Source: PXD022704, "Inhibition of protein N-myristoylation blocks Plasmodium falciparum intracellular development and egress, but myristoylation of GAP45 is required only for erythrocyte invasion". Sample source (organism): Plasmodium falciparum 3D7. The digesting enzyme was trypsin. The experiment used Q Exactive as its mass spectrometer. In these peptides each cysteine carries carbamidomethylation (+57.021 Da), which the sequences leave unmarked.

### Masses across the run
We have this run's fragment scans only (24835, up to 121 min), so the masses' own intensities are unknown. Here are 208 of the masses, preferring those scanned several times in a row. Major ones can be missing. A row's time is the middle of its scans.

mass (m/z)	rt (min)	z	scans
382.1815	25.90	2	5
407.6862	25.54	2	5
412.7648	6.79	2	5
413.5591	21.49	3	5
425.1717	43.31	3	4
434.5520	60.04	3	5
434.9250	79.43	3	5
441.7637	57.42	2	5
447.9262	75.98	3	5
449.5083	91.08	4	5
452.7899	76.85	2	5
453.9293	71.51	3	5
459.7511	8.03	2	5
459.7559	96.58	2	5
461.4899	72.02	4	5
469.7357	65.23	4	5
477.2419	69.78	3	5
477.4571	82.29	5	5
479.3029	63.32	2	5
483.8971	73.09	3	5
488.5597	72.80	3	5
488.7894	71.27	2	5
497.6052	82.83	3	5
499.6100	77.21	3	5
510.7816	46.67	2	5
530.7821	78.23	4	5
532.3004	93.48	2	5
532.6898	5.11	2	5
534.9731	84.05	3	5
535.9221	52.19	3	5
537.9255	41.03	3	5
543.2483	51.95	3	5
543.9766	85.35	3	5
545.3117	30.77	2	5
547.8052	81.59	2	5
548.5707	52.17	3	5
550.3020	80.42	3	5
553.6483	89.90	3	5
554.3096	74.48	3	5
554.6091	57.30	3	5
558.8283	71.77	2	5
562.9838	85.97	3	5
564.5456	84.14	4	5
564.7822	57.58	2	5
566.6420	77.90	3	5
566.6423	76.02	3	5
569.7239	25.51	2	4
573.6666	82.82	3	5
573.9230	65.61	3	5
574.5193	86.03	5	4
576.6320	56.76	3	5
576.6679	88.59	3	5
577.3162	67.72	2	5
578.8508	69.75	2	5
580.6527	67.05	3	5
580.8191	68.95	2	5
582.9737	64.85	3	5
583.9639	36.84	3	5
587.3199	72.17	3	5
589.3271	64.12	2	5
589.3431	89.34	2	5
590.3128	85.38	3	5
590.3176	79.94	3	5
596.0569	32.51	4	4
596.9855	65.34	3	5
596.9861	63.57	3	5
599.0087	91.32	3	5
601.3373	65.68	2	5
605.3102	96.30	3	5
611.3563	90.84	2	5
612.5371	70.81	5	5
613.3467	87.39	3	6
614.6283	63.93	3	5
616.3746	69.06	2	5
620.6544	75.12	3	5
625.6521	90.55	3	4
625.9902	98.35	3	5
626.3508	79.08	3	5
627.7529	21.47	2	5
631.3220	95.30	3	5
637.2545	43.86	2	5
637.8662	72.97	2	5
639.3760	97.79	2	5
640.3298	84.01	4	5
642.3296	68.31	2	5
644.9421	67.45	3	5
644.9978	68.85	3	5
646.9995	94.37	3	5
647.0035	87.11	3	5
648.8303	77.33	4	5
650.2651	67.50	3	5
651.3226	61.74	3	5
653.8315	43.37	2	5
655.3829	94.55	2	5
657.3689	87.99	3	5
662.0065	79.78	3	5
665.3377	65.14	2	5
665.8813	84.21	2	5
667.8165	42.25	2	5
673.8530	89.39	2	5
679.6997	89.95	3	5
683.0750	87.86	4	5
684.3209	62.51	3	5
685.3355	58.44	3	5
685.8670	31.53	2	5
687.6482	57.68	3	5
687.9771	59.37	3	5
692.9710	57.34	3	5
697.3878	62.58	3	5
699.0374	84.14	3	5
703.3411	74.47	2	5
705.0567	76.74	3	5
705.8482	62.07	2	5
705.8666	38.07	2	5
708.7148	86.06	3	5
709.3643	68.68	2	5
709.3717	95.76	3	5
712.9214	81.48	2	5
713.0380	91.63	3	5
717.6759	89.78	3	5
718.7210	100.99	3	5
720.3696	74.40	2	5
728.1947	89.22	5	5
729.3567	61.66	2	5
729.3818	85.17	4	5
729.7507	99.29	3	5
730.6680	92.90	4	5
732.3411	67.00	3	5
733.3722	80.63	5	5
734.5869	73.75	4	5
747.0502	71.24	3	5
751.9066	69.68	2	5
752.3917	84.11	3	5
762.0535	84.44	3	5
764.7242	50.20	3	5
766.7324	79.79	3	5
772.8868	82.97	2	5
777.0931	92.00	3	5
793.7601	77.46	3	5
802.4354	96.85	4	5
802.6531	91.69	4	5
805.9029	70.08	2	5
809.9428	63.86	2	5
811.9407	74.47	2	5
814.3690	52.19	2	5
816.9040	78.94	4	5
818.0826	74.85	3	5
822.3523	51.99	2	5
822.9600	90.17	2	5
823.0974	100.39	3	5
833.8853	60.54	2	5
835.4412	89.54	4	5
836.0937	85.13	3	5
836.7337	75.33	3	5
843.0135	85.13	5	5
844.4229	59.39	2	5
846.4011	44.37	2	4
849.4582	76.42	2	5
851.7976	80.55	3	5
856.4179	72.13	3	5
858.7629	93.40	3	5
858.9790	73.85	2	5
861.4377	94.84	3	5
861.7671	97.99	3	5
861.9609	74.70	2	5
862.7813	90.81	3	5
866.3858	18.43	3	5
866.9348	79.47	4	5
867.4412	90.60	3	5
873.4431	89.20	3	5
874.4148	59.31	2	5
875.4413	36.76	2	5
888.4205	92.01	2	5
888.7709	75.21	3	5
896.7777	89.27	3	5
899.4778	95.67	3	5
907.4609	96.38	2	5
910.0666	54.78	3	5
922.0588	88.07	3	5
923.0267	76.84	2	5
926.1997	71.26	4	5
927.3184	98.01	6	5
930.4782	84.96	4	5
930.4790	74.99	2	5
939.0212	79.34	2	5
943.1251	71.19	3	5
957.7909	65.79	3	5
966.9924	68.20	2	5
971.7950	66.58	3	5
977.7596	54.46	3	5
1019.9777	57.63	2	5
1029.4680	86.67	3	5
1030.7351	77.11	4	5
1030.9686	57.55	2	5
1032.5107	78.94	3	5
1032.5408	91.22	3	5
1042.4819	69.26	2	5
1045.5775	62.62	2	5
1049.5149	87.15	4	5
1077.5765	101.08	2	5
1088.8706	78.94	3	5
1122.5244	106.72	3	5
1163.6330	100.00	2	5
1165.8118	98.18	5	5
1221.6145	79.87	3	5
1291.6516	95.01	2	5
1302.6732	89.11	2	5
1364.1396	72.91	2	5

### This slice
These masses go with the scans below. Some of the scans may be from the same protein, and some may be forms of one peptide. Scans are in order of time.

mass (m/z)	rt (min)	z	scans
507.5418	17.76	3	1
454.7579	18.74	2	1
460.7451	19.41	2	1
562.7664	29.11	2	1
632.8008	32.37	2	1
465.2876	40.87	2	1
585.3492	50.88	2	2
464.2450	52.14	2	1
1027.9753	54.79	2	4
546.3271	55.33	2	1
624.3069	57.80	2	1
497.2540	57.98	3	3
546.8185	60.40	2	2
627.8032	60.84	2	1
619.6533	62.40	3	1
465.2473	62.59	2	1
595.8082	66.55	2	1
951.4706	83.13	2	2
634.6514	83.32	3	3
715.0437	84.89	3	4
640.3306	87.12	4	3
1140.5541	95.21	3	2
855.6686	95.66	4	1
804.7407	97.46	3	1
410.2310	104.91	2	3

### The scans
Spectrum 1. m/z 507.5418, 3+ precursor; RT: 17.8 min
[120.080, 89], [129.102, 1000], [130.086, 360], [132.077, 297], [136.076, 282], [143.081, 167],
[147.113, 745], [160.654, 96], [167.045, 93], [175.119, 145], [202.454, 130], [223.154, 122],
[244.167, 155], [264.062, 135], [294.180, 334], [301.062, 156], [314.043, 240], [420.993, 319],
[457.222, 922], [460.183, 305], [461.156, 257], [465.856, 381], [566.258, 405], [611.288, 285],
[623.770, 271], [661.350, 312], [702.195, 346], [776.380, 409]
Peptide candidates:
  NCDSMHDENGTLK [confident]
Marked peaks:
mz,ion
147.113,y1+
661.350,y6+
776.380,y7+
457.222,y8++
566.258,y10++
623.770,y11++
129.102,y1-H2O+
130.086,y1-NH3+

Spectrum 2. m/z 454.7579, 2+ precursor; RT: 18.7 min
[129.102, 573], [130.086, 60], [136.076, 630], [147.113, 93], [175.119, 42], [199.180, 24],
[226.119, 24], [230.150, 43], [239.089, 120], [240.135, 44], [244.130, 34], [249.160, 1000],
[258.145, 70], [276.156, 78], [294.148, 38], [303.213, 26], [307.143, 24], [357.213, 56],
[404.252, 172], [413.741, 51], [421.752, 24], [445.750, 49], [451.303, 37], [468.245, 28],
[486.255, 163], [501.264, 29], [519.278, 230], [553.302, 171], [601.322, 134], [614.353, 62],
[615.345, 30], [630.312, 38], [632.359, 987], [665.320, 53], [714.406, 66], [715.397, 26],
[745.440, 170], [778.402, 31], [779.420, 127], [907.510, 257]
Peptide candidates:
  YIIDKEK [confident]
Marked peaks:
mz,ion
147.113,y1+
276.156,y2+
404.252,y3+
519.278,y4+
632.359,y5+
745.440,y6+
129.102,y1-H2O+
130.086,y1-NH3+
258.145,y2-H2O+
501.264,y4-H2O+
614.353,y5-H2O+
615.345,b5-H2O+
249.160,a2+
445.750,prec-H2O++
244.130,internal DK
357.213,internal IDK
486.255,internal IDKE
136.076,immonium Y

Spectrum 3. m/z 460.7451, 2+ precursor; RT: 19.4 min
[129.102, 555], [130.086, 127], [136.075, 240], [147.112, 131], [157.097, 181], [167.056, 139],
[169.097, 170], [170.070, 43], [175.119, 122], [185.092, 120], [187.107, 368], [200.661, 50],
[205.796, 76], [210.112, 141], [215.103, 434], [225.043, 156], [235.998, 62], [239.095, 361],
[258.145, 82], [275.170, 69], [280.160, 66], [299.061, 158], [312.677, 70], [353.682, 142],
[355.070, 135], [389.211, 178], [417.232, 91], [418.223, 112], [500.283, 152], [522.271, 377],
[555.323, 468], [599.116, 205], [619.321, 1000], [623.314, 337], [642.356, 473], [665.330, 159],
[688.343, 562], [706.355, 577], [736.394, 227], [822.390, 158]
Peptide candidates:
  SPLYANQK [probable]
Marked peaks:
mz,ion
147.112,y1+
275.170,y2+
389.211,y3+
623.314,y5+
736.394,y6+
417.232,y7++
185.092,b2+
129.102,y1-H2O+
130.086,y1-NH3+
258.145,y2-NH3+
280.160,b3-H2O+
157.097,a2+
136.075,immonium Y

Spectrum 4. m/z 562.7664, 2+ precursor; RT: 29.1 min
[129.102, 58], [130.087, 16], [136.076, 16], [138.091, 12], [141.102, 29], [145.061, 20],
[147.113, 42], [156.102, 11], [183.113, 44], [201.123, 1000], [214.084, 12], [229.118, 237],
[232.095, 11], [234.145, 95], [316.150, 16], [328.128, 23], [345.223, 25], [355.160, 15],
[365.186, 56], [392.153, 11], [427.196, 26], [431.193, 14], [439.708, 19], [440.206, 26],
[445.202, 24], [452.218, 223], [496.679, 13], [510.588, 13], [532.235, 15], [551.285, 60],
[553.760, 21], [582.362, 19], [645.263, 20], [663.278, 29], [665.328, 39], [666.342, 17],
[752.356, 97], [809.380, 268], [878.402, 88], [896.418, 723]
Peptide candidates:
  DLSGSNVSMSK [confident]
Marked peaks:
mz,ion
147.113,y1+
234.145,y2+
365.186,y3+
452.218,y4+
551.285,y5+
665.328,y6+
752.356,y7+
809.380,y8+
896.418,y9+
229.118,b2+
316.150,b3+
129.102,y1-H2O+
130.087,y1-NH3+
878.402,y9-H2O+
439.708,y9-H2O++
355.160,b4-H2O+
201.123,a2+
553.760,prec-H2O++
145.061,internal SG
214.084,internal SGS-H2O
232.095,internal SGS

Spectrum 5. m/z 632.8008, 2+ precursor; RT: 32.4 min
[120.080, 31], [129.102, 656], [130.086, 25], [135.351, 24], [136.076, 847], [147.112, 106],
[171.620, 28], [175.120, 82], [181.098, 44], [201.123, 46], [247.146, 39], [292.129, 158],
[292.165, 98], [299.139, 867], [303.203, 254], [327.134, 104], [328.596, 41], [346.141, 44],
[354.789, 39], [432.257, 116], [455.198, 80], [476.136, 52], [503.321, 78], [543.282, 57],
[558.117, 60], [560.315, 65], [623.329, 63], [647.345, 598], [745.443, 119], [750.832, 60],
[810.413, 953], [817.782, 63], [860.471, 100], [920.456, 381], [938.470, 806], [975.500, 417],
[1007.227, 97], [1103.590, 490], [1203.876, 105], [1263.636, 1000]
Peptide candidates:
  YYQYSQGSIR [confident]
Marked peaks:
mz,ion
175.120,y1+
432.257,y4+
560.315,y5+
647.345,y6+
810.413,y7+
938.470,y8+
327.134,b2+
455.198,b3+
543.282,y5-NH3+
920.456,y8-H2O+
299.139,a2+
201.123,internal SI
292.129,internal YQ
136.076,immonium Y

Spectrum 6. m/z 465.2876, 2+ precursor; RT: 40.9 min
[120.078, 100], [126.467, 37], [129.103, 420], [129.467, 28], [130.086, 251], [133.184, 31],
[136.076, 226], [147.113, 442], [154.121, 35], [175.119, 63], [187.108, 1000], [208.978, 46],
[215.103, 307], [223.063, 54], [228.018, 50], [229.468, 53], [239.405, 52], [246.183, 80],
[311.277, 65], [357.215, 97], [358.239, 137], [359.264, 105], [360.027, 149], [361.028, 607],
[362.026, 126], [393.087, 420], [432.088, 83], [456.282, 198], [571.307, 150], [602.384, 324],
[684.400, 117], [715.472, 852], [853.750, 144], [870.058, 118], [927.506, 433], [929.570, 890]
Peptide candidates:
  DVLKDIVK [confident]
Marked peaks:
mz,ion
147.113,y1+
246.183,y2+
359.264,y3+
602.384,y5+
715.472,y6+
358.239,y6++
215.103,b2+
456.282,b4+
571.307,b5+
684.400,b6+
129.103,y1-H2O+
130.086,y1-NH3+
187.108,a2+
929.570,prec+
357.215,internal LKD

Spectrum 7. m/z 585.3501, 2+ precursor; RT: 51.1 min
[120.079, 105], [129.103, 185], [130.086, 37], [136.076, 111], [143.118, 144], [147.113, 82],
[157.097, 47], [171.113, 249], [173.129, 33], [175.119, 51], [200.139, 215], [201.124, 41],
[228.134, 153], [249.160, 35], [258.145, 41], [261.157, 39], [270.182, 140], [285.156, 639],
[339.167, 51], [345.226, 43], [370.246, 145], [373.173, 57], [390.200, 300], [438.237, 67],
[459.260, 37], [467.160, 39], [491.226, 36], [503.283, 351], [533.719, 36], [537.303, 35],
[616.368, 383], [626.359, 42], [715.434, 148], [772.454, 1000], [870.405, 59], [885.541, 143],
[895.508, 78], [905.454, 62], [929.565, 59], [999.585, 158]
Peptide candidates:
  VANLGVIINEK [confident]
Marked peaks:
mz,ion
147.113,y1+
390.200,y3+
503.283,y4+
616.368,y5+
715.434,y6+
772.454,y7+
885.541,y8+
999.585,y9+
171.113,b2+
285.156,b3+
129.103,y1-H2O+
130.086,y1-NH3+
258.145,y2-H2O+
373.173,y3-NH3+
438.237,b5-NH3+
537.303,b6-NH3+
143.118,a2+
157.097,internal GV
200.139,internal NL-CO
228.134,internal NL
270.182,internal LGV

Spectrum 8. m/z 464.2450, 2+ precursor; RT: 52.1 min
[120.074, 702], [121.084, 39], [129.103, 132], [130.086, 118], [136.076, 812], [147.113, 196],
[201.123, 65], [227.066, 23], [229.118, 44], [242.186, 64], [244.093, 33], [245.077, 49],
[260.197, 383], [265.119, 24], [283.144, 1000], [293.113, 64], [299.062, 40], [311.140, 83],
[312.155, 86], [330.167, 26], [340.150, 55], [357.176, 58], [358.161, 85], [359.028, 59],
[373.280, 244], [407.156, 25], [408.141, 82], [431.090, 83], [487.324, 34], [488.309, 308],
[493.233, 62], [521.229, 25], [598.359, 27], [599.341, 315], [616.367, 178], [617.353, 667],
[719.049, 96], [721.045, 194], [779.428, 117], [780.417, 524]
Peptide candidates:
  FYDEIIK [likely]
Marked peaks:
mz,ion
147.113,y1+
260.197,y2+
373.280,y3+
617.353,y5+
780.417,y6+
311.140,b2+
129.103,y1-H2O+
130.086,y1-NH3+
242.186,y2-H2O+
599.341,y5-H2O+
283.144,a2+
227.066,internal DE-H2O
245.077,internal DE
340.150,internal DEI-H2O
358.161,internal DEI
408.141,internal YDE
136.076,immonium Y

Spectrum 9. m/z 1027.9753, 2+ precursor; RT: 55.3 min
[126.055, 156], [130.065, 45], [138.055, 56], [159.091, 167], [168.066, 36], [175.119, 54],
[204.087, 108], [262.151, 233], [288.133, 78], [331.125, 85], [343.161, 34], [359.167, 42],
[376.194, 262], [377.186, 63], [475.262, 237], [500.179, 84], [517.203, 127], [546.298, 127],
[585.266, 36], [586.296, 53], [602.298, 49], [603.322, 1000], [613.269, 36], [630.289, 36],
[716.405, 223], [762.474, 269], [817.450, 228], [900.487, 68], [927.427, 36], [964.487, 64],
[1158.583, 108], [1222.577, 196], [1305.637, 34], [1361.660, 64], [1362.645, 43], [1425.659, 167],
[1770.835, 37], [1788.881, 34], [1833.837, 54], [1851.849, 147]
Peptide candidates: unidentified

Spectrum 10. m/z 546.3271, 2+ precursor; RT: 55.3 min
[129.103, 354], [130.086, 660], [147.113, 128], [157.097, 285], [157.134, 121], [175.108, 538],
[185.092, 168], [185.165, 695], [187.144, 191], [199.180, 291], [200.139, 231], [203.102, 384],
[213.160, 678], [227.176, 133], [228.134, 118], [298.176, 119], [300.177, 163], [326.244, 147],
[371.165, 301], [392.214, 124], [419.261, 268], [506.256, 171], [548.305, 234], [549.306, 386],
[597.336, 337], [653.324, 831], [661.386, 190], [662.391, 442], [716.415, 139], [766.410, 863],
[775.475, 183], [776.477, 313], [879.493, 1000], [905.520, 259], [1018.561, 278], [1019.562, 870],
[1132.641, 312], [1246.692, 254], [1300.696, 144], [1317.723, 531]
Peptide candidates:
  VLIIFNSASK [confident]
Marked peaks:
mz,ion
147.113,y1+
392.214,y4+
506.256,y5+
653.324,y6+
766.410,y7+
879.493,y8+
213.160,b2+
326.244,b3+
129.103,y1-H2O+
130.086,y1-NH3+
185.165,a2+

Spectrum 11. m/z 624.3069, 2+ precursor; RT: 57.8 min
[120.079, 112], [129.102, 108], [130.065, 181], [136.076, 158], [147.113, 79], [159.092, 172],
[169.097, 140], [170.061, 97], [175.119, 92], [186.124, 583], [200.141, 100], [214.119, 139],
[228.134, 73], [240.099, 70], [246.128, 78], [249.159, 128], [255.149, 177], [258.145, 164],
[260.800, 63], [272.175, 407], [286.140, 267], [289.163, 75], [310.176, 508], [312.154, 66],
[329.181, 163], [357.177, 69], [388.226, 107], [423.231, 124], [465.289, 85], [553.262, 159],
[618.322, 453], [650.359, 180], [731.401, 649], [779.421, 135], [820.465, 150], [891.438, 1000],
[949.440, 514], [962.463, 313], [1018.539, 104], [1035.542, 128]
Peptide candidates: no reliable match

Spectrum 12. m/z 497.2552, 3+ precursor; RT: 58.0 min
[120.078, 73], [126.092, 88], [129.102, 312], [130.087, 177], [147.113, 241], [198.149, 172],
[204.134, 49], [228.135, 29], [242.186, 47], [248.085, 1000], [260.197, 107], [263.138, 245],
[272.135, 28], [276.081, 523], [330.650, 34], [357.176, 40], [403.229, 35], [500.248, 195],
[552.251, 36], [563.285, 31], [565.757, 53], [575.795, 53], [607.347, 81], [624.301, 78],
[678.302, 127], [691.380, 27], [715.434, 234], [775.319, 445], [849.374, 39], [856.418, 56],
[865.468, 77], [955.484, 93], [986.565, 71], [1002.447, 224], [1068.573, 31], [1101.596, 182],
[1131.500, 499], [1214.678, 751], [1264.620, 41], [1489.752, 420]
Peptide candidates: unidentified

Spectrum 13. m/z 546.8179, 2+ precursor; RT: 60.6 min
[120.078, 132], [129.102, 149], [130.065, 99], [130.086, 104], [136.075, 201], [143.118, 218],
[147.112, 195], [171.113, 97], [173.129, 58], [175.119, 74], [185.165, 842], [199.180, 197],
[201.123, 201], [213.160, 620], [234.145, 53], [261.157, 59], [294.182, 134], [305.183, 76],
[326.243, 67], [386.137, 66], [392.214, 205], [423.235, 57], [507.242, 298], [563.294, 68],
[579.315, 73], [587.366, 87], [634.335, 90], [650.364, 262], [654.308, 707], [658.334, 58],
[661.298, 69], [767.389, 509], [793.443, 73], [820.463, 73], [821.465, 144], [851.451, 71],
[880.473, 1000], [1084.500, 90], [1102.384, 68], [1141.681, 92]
Against scan 10, this peptide measures about 0.98 Da heavier. Shared peaks include that scan's b2+, b3+, y1+ and y4+. Moved by the same mass: that scan's y5+ to 507.242, y6+ to 654.308, y7+ to 767.389, y8+ to 880.473.
Peptide candidates:
  VLIIFN(+0.98)SASK [confident]
Marked peaks:
mz,ion
147.112,y1+
234.145,y2+
305.183,y3+
392.214,y4+
507.242,y5+
654.308,y6+
767.389,y7+
880.473,y8+
213.160,b2+
326.243,b3+
129.102,y1-H2O+
130.086,y1-NH3+
185.165,a2+
261.157,internal IF
120.078,immonium F

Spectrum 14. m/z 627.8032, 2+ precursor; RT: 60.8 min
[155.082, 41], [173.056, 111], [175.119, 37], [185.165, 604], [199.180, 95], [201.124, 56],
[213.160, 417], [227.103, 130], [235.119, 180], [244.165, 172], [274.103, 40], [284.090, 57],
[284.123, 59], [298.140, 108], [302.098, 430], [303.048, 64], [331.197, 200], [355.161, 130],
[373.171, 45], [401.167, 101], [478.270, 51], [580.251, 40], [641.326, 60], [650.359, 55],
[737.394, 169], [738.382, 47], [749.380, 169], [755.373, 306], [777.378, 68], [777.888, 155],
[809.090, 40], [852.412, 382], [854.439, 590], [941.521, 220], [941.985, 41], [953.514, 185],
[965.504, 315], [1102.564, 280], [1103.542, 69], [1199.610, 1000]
Peptide candidates:
  N(+0.98)GEVVNYFSPK [confident]
Marked peaks:
mz,ion
244.165,y2+
331.197,y3+
478.270,y4+
641.326,y5+
755.373,y6+
854.439,y7+
953.514,y8+
173.056,b2+
302.098,b3+
401.167,b4+
284.090,b3-H2O+
274.103,a3+
373.171,a4+

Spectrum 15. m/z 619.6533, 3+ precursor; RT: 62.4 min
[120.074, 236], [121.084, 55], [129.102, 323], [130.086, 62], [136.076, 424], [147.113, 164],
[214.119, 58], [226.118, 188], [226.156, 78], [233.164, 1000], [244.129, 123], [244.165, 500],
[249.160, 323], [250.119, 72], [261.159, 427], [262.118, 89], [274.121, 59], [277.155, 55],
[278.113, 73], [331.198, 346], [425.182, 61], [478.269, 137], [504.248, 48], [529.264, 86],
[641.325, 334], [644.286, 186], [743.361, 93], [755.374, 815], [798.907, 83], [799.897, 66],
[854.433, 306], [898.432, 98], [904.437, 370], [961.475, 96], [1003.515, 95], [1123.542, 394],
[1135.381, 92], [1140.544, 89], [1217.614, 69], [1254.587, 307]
Compared with scan 14, the neutral mass is about 602.35 Da heavier. The peaks in common include scan 14's y2+, y3+, y4+, y5+, y6+ and y7+. Shifted by that mass: scan 14's b3+ to 904.437 (b8+ here), b4+ to 1003.515 (b9+ here).
Peptide candidates:
  FLVDKN(+0.98)GEVVNYFSPK [probable]
Marked peaks:
mz,ion
147.113,y1+
244.165,y2+
331.198,y3+
478.269,y4+
641.325,y5+
755.374,y6+
854.433,y7+
1254.587,y11+
798.907,y14++
261.159,b2+
904.437,b8+
1003.515,b9+
129.102,y1-H2O+
130.086,y1-NH3+
226.156,y2-H2O+
233.164,a2+
214.119,internal VN
244.129,internal DK
250.119,internal NY-CO
278.113,internal NY
425.182,internal NYF
136.076,immonium Y

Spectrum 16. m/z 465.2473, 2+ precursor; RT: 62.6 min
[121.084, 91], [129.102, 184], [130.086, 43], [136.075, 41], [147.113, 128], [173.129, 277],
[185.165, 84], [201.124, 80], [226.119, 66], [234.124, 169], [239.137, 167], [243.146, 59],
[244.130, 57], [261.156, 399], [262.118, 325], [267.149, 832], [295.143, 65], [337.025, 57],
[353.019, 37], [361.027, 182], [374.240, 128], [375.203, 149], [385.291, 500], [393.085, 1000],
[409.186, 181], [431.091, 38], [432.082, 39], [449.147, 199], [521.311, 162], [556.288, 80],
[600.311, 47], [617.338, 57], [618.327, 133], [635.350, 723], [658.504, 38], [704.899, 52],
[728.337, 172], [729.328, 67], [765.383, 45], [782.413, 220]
Peptide candidates:
  FFNFLNK [possible]
  FFNFINK [possible]
Marked peaks (best match):
mz,ion
147.113,y1+
261.156,y2+
374.240,y3+
521.311,y4+
635.350,y5+
782.413,y6+
295.143,b2+
409.186,b3+
129.102,y1-H2O+
130.086,y1-NH3+
243.146,y2-H2O+
244.130,y2-NH3+
618.327,y5-NH3+
267.149,a2+
234.124,internal FN-CO
262.118,internal FN
375.203,internal NFL

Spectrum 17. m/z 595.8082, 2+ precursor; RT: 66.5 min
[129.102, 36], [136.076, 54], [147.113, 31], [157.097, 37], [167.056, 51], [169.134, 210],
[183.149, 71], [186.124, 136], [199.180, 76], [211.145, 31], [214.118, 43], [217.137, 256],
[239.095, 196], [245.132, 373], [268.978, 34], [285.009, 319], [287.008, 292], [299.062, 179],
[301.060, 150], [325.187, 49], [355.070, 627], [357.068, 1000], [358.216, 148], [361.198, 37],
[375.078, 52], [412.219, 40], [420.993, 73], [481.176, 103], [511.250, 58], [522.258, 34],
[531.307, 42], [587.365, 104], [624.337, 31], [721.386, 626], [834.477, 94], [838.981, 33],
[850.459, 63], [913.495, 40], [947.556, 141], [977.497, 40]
Peptide candidates:
  NVLDNILDM(+15.99)K [probable]
Marked peaks:
mz,ion
147.113,y1+
522.258,y4+
977.497,y8+
214.118,b2+
129.102,y1-H2O+
913.495,y8-CH4SO+
186.124,a2+
Probable co-eluting peptide: LMLIPLNSYK [z=2] - b2+ 245.132, b3+ 358.216, y4+ 511.250, y5+ 624.337, y6+ 721.386, y7+ 834.477, y8+ 947.556

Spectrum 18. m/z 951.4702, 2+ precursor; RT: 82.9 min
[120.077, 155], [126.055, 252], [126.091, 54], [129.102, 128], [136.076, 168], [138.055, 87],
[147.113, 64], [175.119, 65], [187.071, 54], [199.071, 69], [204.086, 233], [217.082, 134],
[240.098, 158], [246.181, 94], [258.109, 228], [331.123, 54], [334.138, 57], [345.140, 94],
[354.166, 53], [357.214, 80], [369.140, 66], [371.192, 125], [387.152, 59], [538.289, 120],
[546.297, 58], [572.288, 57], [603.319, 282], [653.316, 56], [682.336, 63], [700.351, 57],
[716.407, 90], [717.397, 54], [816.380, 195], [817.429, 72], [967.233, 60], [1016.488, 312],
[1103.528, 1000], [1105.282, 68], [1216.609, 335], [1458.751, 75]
Peptide candidates:
  VSEQELLSSIYDYEVK [confident]
Marked peaks:
mz,ion
147.113,y1+
246.181,y2+
538.289,y4+
653.316,y5+
816.380,y6+
1016.488,y8+
1103.528,y9+
1216.609,y10+
1458.751,y12+
129.102,y1-H2O+
357.214,y3-H2O+
199.071,internal SE-H2O
217.082,internal SE
240.098,internal EQ-H2O
258.109,internal EQ
345.140,internal SEQ
369.140,internal EQE-H2O
371.192,internal QEL
387.152,internal EQE
136.076,immonium Y

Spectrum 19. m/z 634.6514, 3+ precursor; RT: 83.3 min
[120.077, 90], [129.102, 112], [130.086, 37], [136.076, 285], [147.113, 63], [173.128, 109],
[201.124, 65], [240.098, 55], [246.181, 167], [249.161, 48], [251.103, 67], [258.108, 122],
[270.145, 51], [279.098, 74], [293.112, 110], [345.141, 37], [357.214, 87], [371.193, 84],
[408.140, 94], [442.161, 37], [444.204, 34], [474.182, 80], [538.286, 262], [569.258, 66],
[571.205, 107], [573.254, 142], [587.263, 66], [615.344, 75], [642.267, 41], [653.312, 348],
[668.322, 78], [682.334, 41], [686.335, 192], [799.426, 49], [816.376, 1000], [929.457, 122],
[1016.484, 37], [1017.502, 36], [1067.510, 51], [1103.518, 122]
The same neutral mass as scan 18, in a different charge state and at about the same time. The peaks in common include scan 18's y1+, y2+, y4+, y5+, y6+, y8+ and y9+.
Peptide candidates:
  VSEQELLSSIYDYEVK [confident]
Marked peaks:
mz,ion
147.113,y1+
246.181,y2+
538.286,y4+
653.312,y5+
816.376,y6+
929.457,y7+
1016.484,y8+
1103.518,y9+
444.204,b4+
573.254,b5+
686.335,b6+
799.426,b7+
129.102,y1-H2O+
130.086,y1-NH3+
357.214,y3-H2O+
668.322,b6-H2O+
173.128,internal LS-CO
201.124,internal LS
240.098,internal EQ-H2O
251.103,internal YD-CO
258.108,internal EQ
279.098,internal YD
293.112,internal YE
345.141,internal SEQ
371.193,internal QEL
408.140,internal DYE
442.161,internal YDY
474.182,internal SEQE
571.205,internal YDYE
136.076,immonium Y

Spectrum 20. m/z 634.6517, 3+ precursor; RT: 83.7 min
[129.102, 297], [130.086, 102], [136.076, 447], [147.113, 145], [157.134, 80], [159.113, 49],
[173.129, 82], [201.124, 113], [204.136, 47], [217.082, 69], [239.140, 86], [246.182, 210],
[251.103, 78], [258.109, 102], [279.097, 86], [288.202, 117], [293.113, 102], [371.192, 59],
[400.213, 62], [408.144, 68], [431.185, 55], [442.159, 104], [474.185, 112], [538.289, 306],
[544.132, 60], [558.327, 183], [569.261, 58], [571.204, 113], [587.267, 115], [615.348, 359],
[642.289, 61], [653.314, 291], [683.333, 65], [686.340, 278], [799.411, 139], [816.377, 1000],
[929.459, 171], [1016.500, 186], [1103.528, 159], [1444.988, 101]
The same precursor as scan 19 and at about the same time. Recurring here: scan 19's y1+, y2+, y4+, y5+, y6+, y7+, y8+ and y9+.
Peptide candidates:
  VSEQELLSSIYDYEVK [confident]
Marked peaks:
mz,ion
147.113,y1+
246.182,y2+
538.289,y4+
653.314,y5+
816.377,y6+
929.459,y7+
1016.500,y8+
1103.528,y9+
686.340,b6+
799.411,b7+
129.102,y1-H2O+
130.086,y1-NH3+
159.113,a2+
173.129,internal LS-CO
201.124,internal LS
217.082,internal SE
251.103,internal YD-CO
258.109,internal EQ
279.097,internal YD
293.113,internal YE
371.192,internal QEL
442.159,internal YDY
474.185,internal SEQE
571.204,internal YDYE
136.076,immonium Y

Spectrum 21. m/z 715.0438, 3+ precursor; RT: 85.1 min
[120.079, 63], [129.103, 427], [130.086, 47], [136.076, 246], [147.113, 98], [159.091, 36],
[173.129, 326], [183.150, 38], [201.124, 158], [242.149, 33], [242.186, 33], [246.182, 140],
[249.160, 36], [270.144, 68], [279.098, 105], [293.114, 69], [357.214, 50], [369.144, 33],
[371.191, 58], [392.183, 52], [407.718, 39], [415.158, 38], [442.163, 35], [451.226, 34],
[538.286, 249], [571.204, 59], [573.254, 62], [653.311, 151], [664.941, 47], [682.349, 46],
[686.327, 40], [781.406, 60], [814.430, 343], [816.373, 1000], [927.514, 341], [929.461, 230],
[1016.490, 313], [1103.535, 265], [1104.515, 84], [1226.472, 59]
Relative to scan 20, the neutral mass is about 241.18 Da heavier. Shared peaks include that scan's y1+, y2+, y4+, y5+, y6+, y7+, y8+ and y9+. Moved by the same mass: scan 20's b6+ to 927.514 (b8+ here).
Peptide candidates:
  IKVSEQELLSSIYDYEVK [confident]
Marked peaks:
mz,ion
147.113,y1+
246.182,y2+
538.286,y4+
653.311,y5+
816.373,y6+
929.461,y7+
1016.490,y8+
1103.535,y9+
242.186,b2+
814.430,b7+
407.718,b7++
927.514,b8+
129.103,y1-H2O+
130.086,y1-NH3+
357.214,y3-H2O+
173.129,internal LS-CO
201.124,internal LS
279.098,internal YD
293.114,internal YE
371.191,internal QEL
392.183,internal IYD
442.163,internal YDY
571.204,internal YDYE
136.076,immonium Y

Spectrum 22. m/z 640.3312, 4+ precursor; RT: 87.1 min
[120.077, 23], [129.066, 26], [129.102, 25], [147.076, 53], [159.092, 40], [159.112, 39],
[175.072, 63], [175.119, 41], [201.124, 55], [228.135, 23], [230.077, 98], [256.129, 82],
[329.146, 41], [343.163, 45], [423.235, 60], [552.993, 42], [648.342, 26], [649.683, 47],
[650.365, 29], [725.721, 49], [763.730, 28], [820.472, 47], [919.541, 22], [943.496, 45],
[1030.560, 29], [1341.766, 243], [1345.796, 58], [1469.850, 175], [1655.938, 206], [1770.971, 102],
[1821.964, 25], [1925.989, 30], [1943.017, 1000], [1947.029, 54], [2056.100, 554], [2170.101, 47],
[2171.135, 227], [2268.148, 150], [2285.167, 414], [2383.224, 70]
Peptide candidates: none found

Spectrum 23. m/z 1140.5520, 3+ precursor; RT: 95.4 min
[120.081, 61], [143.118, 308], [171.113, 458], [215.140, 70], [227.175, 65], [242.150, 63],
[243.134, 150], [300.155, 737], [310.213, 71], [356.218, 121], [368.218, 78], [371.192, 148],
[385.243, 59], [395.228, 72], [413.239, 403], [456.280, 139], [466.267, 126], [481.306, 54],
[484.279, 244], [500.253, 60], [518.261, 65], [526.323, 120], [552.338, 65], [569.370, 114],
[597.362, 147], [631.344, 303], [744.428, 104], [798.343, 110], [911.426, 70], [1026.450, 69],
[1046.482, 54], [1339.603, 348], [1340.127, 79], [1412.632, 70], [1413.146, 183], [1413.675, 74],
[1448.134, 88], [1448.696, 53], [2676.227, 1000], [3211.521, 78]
Peptide candidates:
  GLEILAFPTSQFLNQEFDNTKDICTFNEK [probable]
Marked peaks:
mz,ion
798.343,y6+
911.426,y7+
1026.450,y8+
2676.227,y22+
171.113,b2+
300.155,b3+
413.239,b4+
526.323,b5+
597.362,b6+
744.428,b7+
395.228,b4-H2O+
143.118,a2+
385.243,a4+
215.140,internal LE-CO
227.175,internal IL
243.134,internal LE
356.218,internal LEI
120.081,immonium F

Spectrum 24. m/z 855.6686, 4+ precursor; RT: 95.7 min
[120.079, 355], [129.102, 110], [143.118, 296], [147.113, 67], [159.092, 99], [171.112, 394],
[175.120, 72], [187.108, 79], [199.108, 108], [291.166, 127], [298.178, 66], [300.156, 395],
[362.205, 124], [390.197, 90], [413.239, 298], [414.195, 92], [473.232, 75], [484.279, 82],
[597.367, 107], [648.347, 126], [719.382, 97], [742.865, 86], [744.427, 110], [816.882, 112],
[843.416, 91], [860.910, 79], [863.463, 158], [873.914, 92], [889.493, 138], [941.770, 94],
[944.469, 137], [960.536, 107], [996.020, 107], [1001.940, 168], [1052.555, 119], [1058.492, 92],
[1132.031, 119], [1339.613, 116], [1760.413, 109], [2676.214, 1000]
Same neutral mass as scan 23, in a different charge state and at about the same time. Recurring here: that scan's b2+, b3+, b4+, b6+, b7+ and y22+.
Peptide candidates:
  GLEILAFPTSQFLNQEFDNTKDICTFNEK [probable]
Marked peaks:
mz,ion
147.113,y1+
390.197,y3+
1001.940,y16++
1058.492,y17++
1132.031,y18++
2676.214,y22+
941.770,y23+++
171.112,b2+
300.156,b3+
413.239,b4+
597.367,b6+
744.427,b7+
129.102,y1-H2O+
143.118,a2+
199.108,internal PT
120.079,immonium F

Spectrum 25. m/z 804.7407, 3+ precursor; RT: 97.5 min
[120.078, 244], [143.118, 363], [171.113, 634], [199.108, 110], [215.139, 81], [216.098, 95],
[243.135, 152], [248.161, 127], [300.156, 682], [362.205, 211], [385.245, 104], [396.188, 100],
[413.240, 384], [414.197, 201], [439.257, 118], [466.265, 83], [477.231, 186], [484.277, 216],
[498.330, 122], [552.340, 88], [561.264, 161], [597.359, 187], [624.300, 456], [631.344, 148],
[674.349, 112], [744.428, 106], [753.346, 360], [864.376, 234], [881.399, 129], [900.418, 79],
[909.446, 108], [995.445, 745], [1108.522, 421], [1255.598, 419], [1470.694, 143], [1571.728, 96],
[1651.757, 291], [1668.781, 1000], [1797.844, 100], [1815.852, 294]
Against scan 23, this peptide measures about 1007.43 Da lighter. Recurring here: scan 23's b2+, b3+, b4+, b6+ and b7+. Shifted by that mass: scan 23's y22+ to 1668.781 (y14+ here).
Peptide candidates:
  GLEILAFPTSQFLNQEFDNTK [probable]
Marked peaks:
mz,ion
248.161,y2+
362.205,y3+
477.231,y4+
624.300,y5+
753.346,y6+
881.399,y7+
995.445,y8+
1108.522,y9+
1255.598,y10+
1470.694,y12+
1571.728,y13+
1668.781,y14+
1815.852,y15+
171.113,b2+
300.156,b3+
413.240,b4+
597.359,b6+
744.428,b7+
864.376,y7-NH3+
1651.757,y14-NH3+
1797.844,y15-H2O+
143.118,a2+
385.245,a4+
199.108,internal PT
215.139,internal LE-CO
216.098,internal SQ
243.135,internal LE
414.197,internal PTSQ
561.264,internal PTSQF
674.349,internal PTSQFL
120.078,immonium F

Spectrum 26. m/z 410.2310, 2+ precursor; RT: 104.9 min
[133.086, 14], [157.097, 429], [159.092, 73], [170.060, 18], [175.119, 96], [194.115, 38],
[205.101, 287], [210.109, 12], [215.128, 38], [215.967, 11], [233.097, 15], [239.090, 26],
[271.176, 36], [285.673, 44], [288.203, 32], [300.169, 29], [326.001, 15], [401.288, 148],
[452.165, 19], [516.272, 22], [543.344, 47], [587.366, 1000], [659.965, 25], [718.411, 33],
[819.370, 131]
Peptide candidates: no peptide assigned

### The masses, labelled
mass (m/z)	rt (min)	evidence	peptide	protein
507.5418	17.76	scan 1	NCDSMHDENGTLK	Glutathione peroxidase (Q8I5T2)
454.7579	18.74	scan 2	YIIDKEK	Thioredoxin-like protein, putative (Q8ILQ8)
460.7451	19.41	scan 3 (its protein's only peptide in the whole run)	SPLYANQK	U5 small nuclear ribonucleoprotein component, putative (Q8IJZ9) (rests on one peptide)
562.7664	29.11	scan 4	DLSGSNVSMSK	Glutathione peroxidase (Q8I5T2)
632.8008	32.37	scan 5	YYQYSQGSIR	Coronin (Q8I4S2)
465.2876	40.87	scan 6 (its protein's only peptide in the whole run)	DVLKDIVK	V-type proton ATPase subunit D, putative (Q8IDS0) (rests on one peptide)
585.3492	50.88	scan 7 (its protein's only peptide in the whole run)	VANLGVIINEK	Clathrin adaptor domain-containing protein, putative (Q8I4W9) (rests on one peptide)
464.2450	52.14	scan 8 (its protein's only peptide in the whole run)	FYDEIIK (uncertain)	EMP1 protein (A0A5P1A1Q6), if the peptide is right (rests on one peptide)
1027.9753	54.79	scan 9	unknown	-
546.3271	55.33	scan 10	VLIIFNSASK	Glutathione peroxidase (Q8I5T2)
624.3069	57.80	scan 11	unknown	-
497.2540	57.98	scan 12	unknown	-
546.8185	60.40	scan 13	VLIIFN(+0.98)SASK	Glutathione peroxidase (Q8I5T2)
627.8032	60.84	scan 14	N(+0.98)GEVVNYFSPK	Glutathione peroxidase (Q8I5T2)
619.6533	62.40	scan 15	FLVDKN(+0.98)GEVVNYFSPK	Glutathione peroxidase (Q8I5T2)
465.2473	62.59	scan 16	FFNFLNK (I or L uncertain)	Thioredoxin-like protein, putative (Q8ILQ8)
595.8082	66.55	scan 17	NVLDNILDM(+15.99)K	Coronin (Q8I4S2)
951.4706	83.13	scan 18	VSEQELLSSIYDYEVK	Glutathione peroxidase (Q8I5T2)
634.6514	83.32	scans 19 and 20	VSEQELLSSIYDYEVK	Glutathione peroxidase (Q8I5T2)
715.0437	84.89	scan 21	IKVSEQELLSSIYDYEVK	Glutathione peroxidase (Q8I5T2)
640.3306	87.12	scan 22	unknown	-
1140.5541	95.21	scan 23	GLEILAFPTSQFLNQEFDNTKDICTFNEK	Glutathione peroxidase (Q8I5T2)
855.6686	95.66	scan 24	GLEILAFPTSQFLNQEFDNTKDICTFNEK	Glutathione peroxidase (Q8I5T2)
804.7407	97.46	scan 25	GLEILAFPTSQFLNQEFDNTK	Glutathione peroxidase (Q8I5T2)
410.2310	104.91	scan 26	unknown	-

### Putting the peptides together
- Scans 1, 4, 10, 13, 14, 15, 18, 19, 20, 21, 23, 24 and 25: 9 peptides of Glutathione peroxidase (PF3D7_1212000, Q8I5T2). These scans cover residues 33-61, 66-75, 97-125, 153-165 and 174-189 of its 205 residues.
- Scans 2 and 16: 2 peptides of Thioredoxin-like protein, putative (PF3D7_1419200, Q8ILQ8). These scans cover residues 639-652 of its 671 residues.
- Scans 5 and 17: 2 peptides of Coronin (PF3D7_1251200, Q8I4S2). These scans cover residues 289-298 and 584-593 of its 602 residues.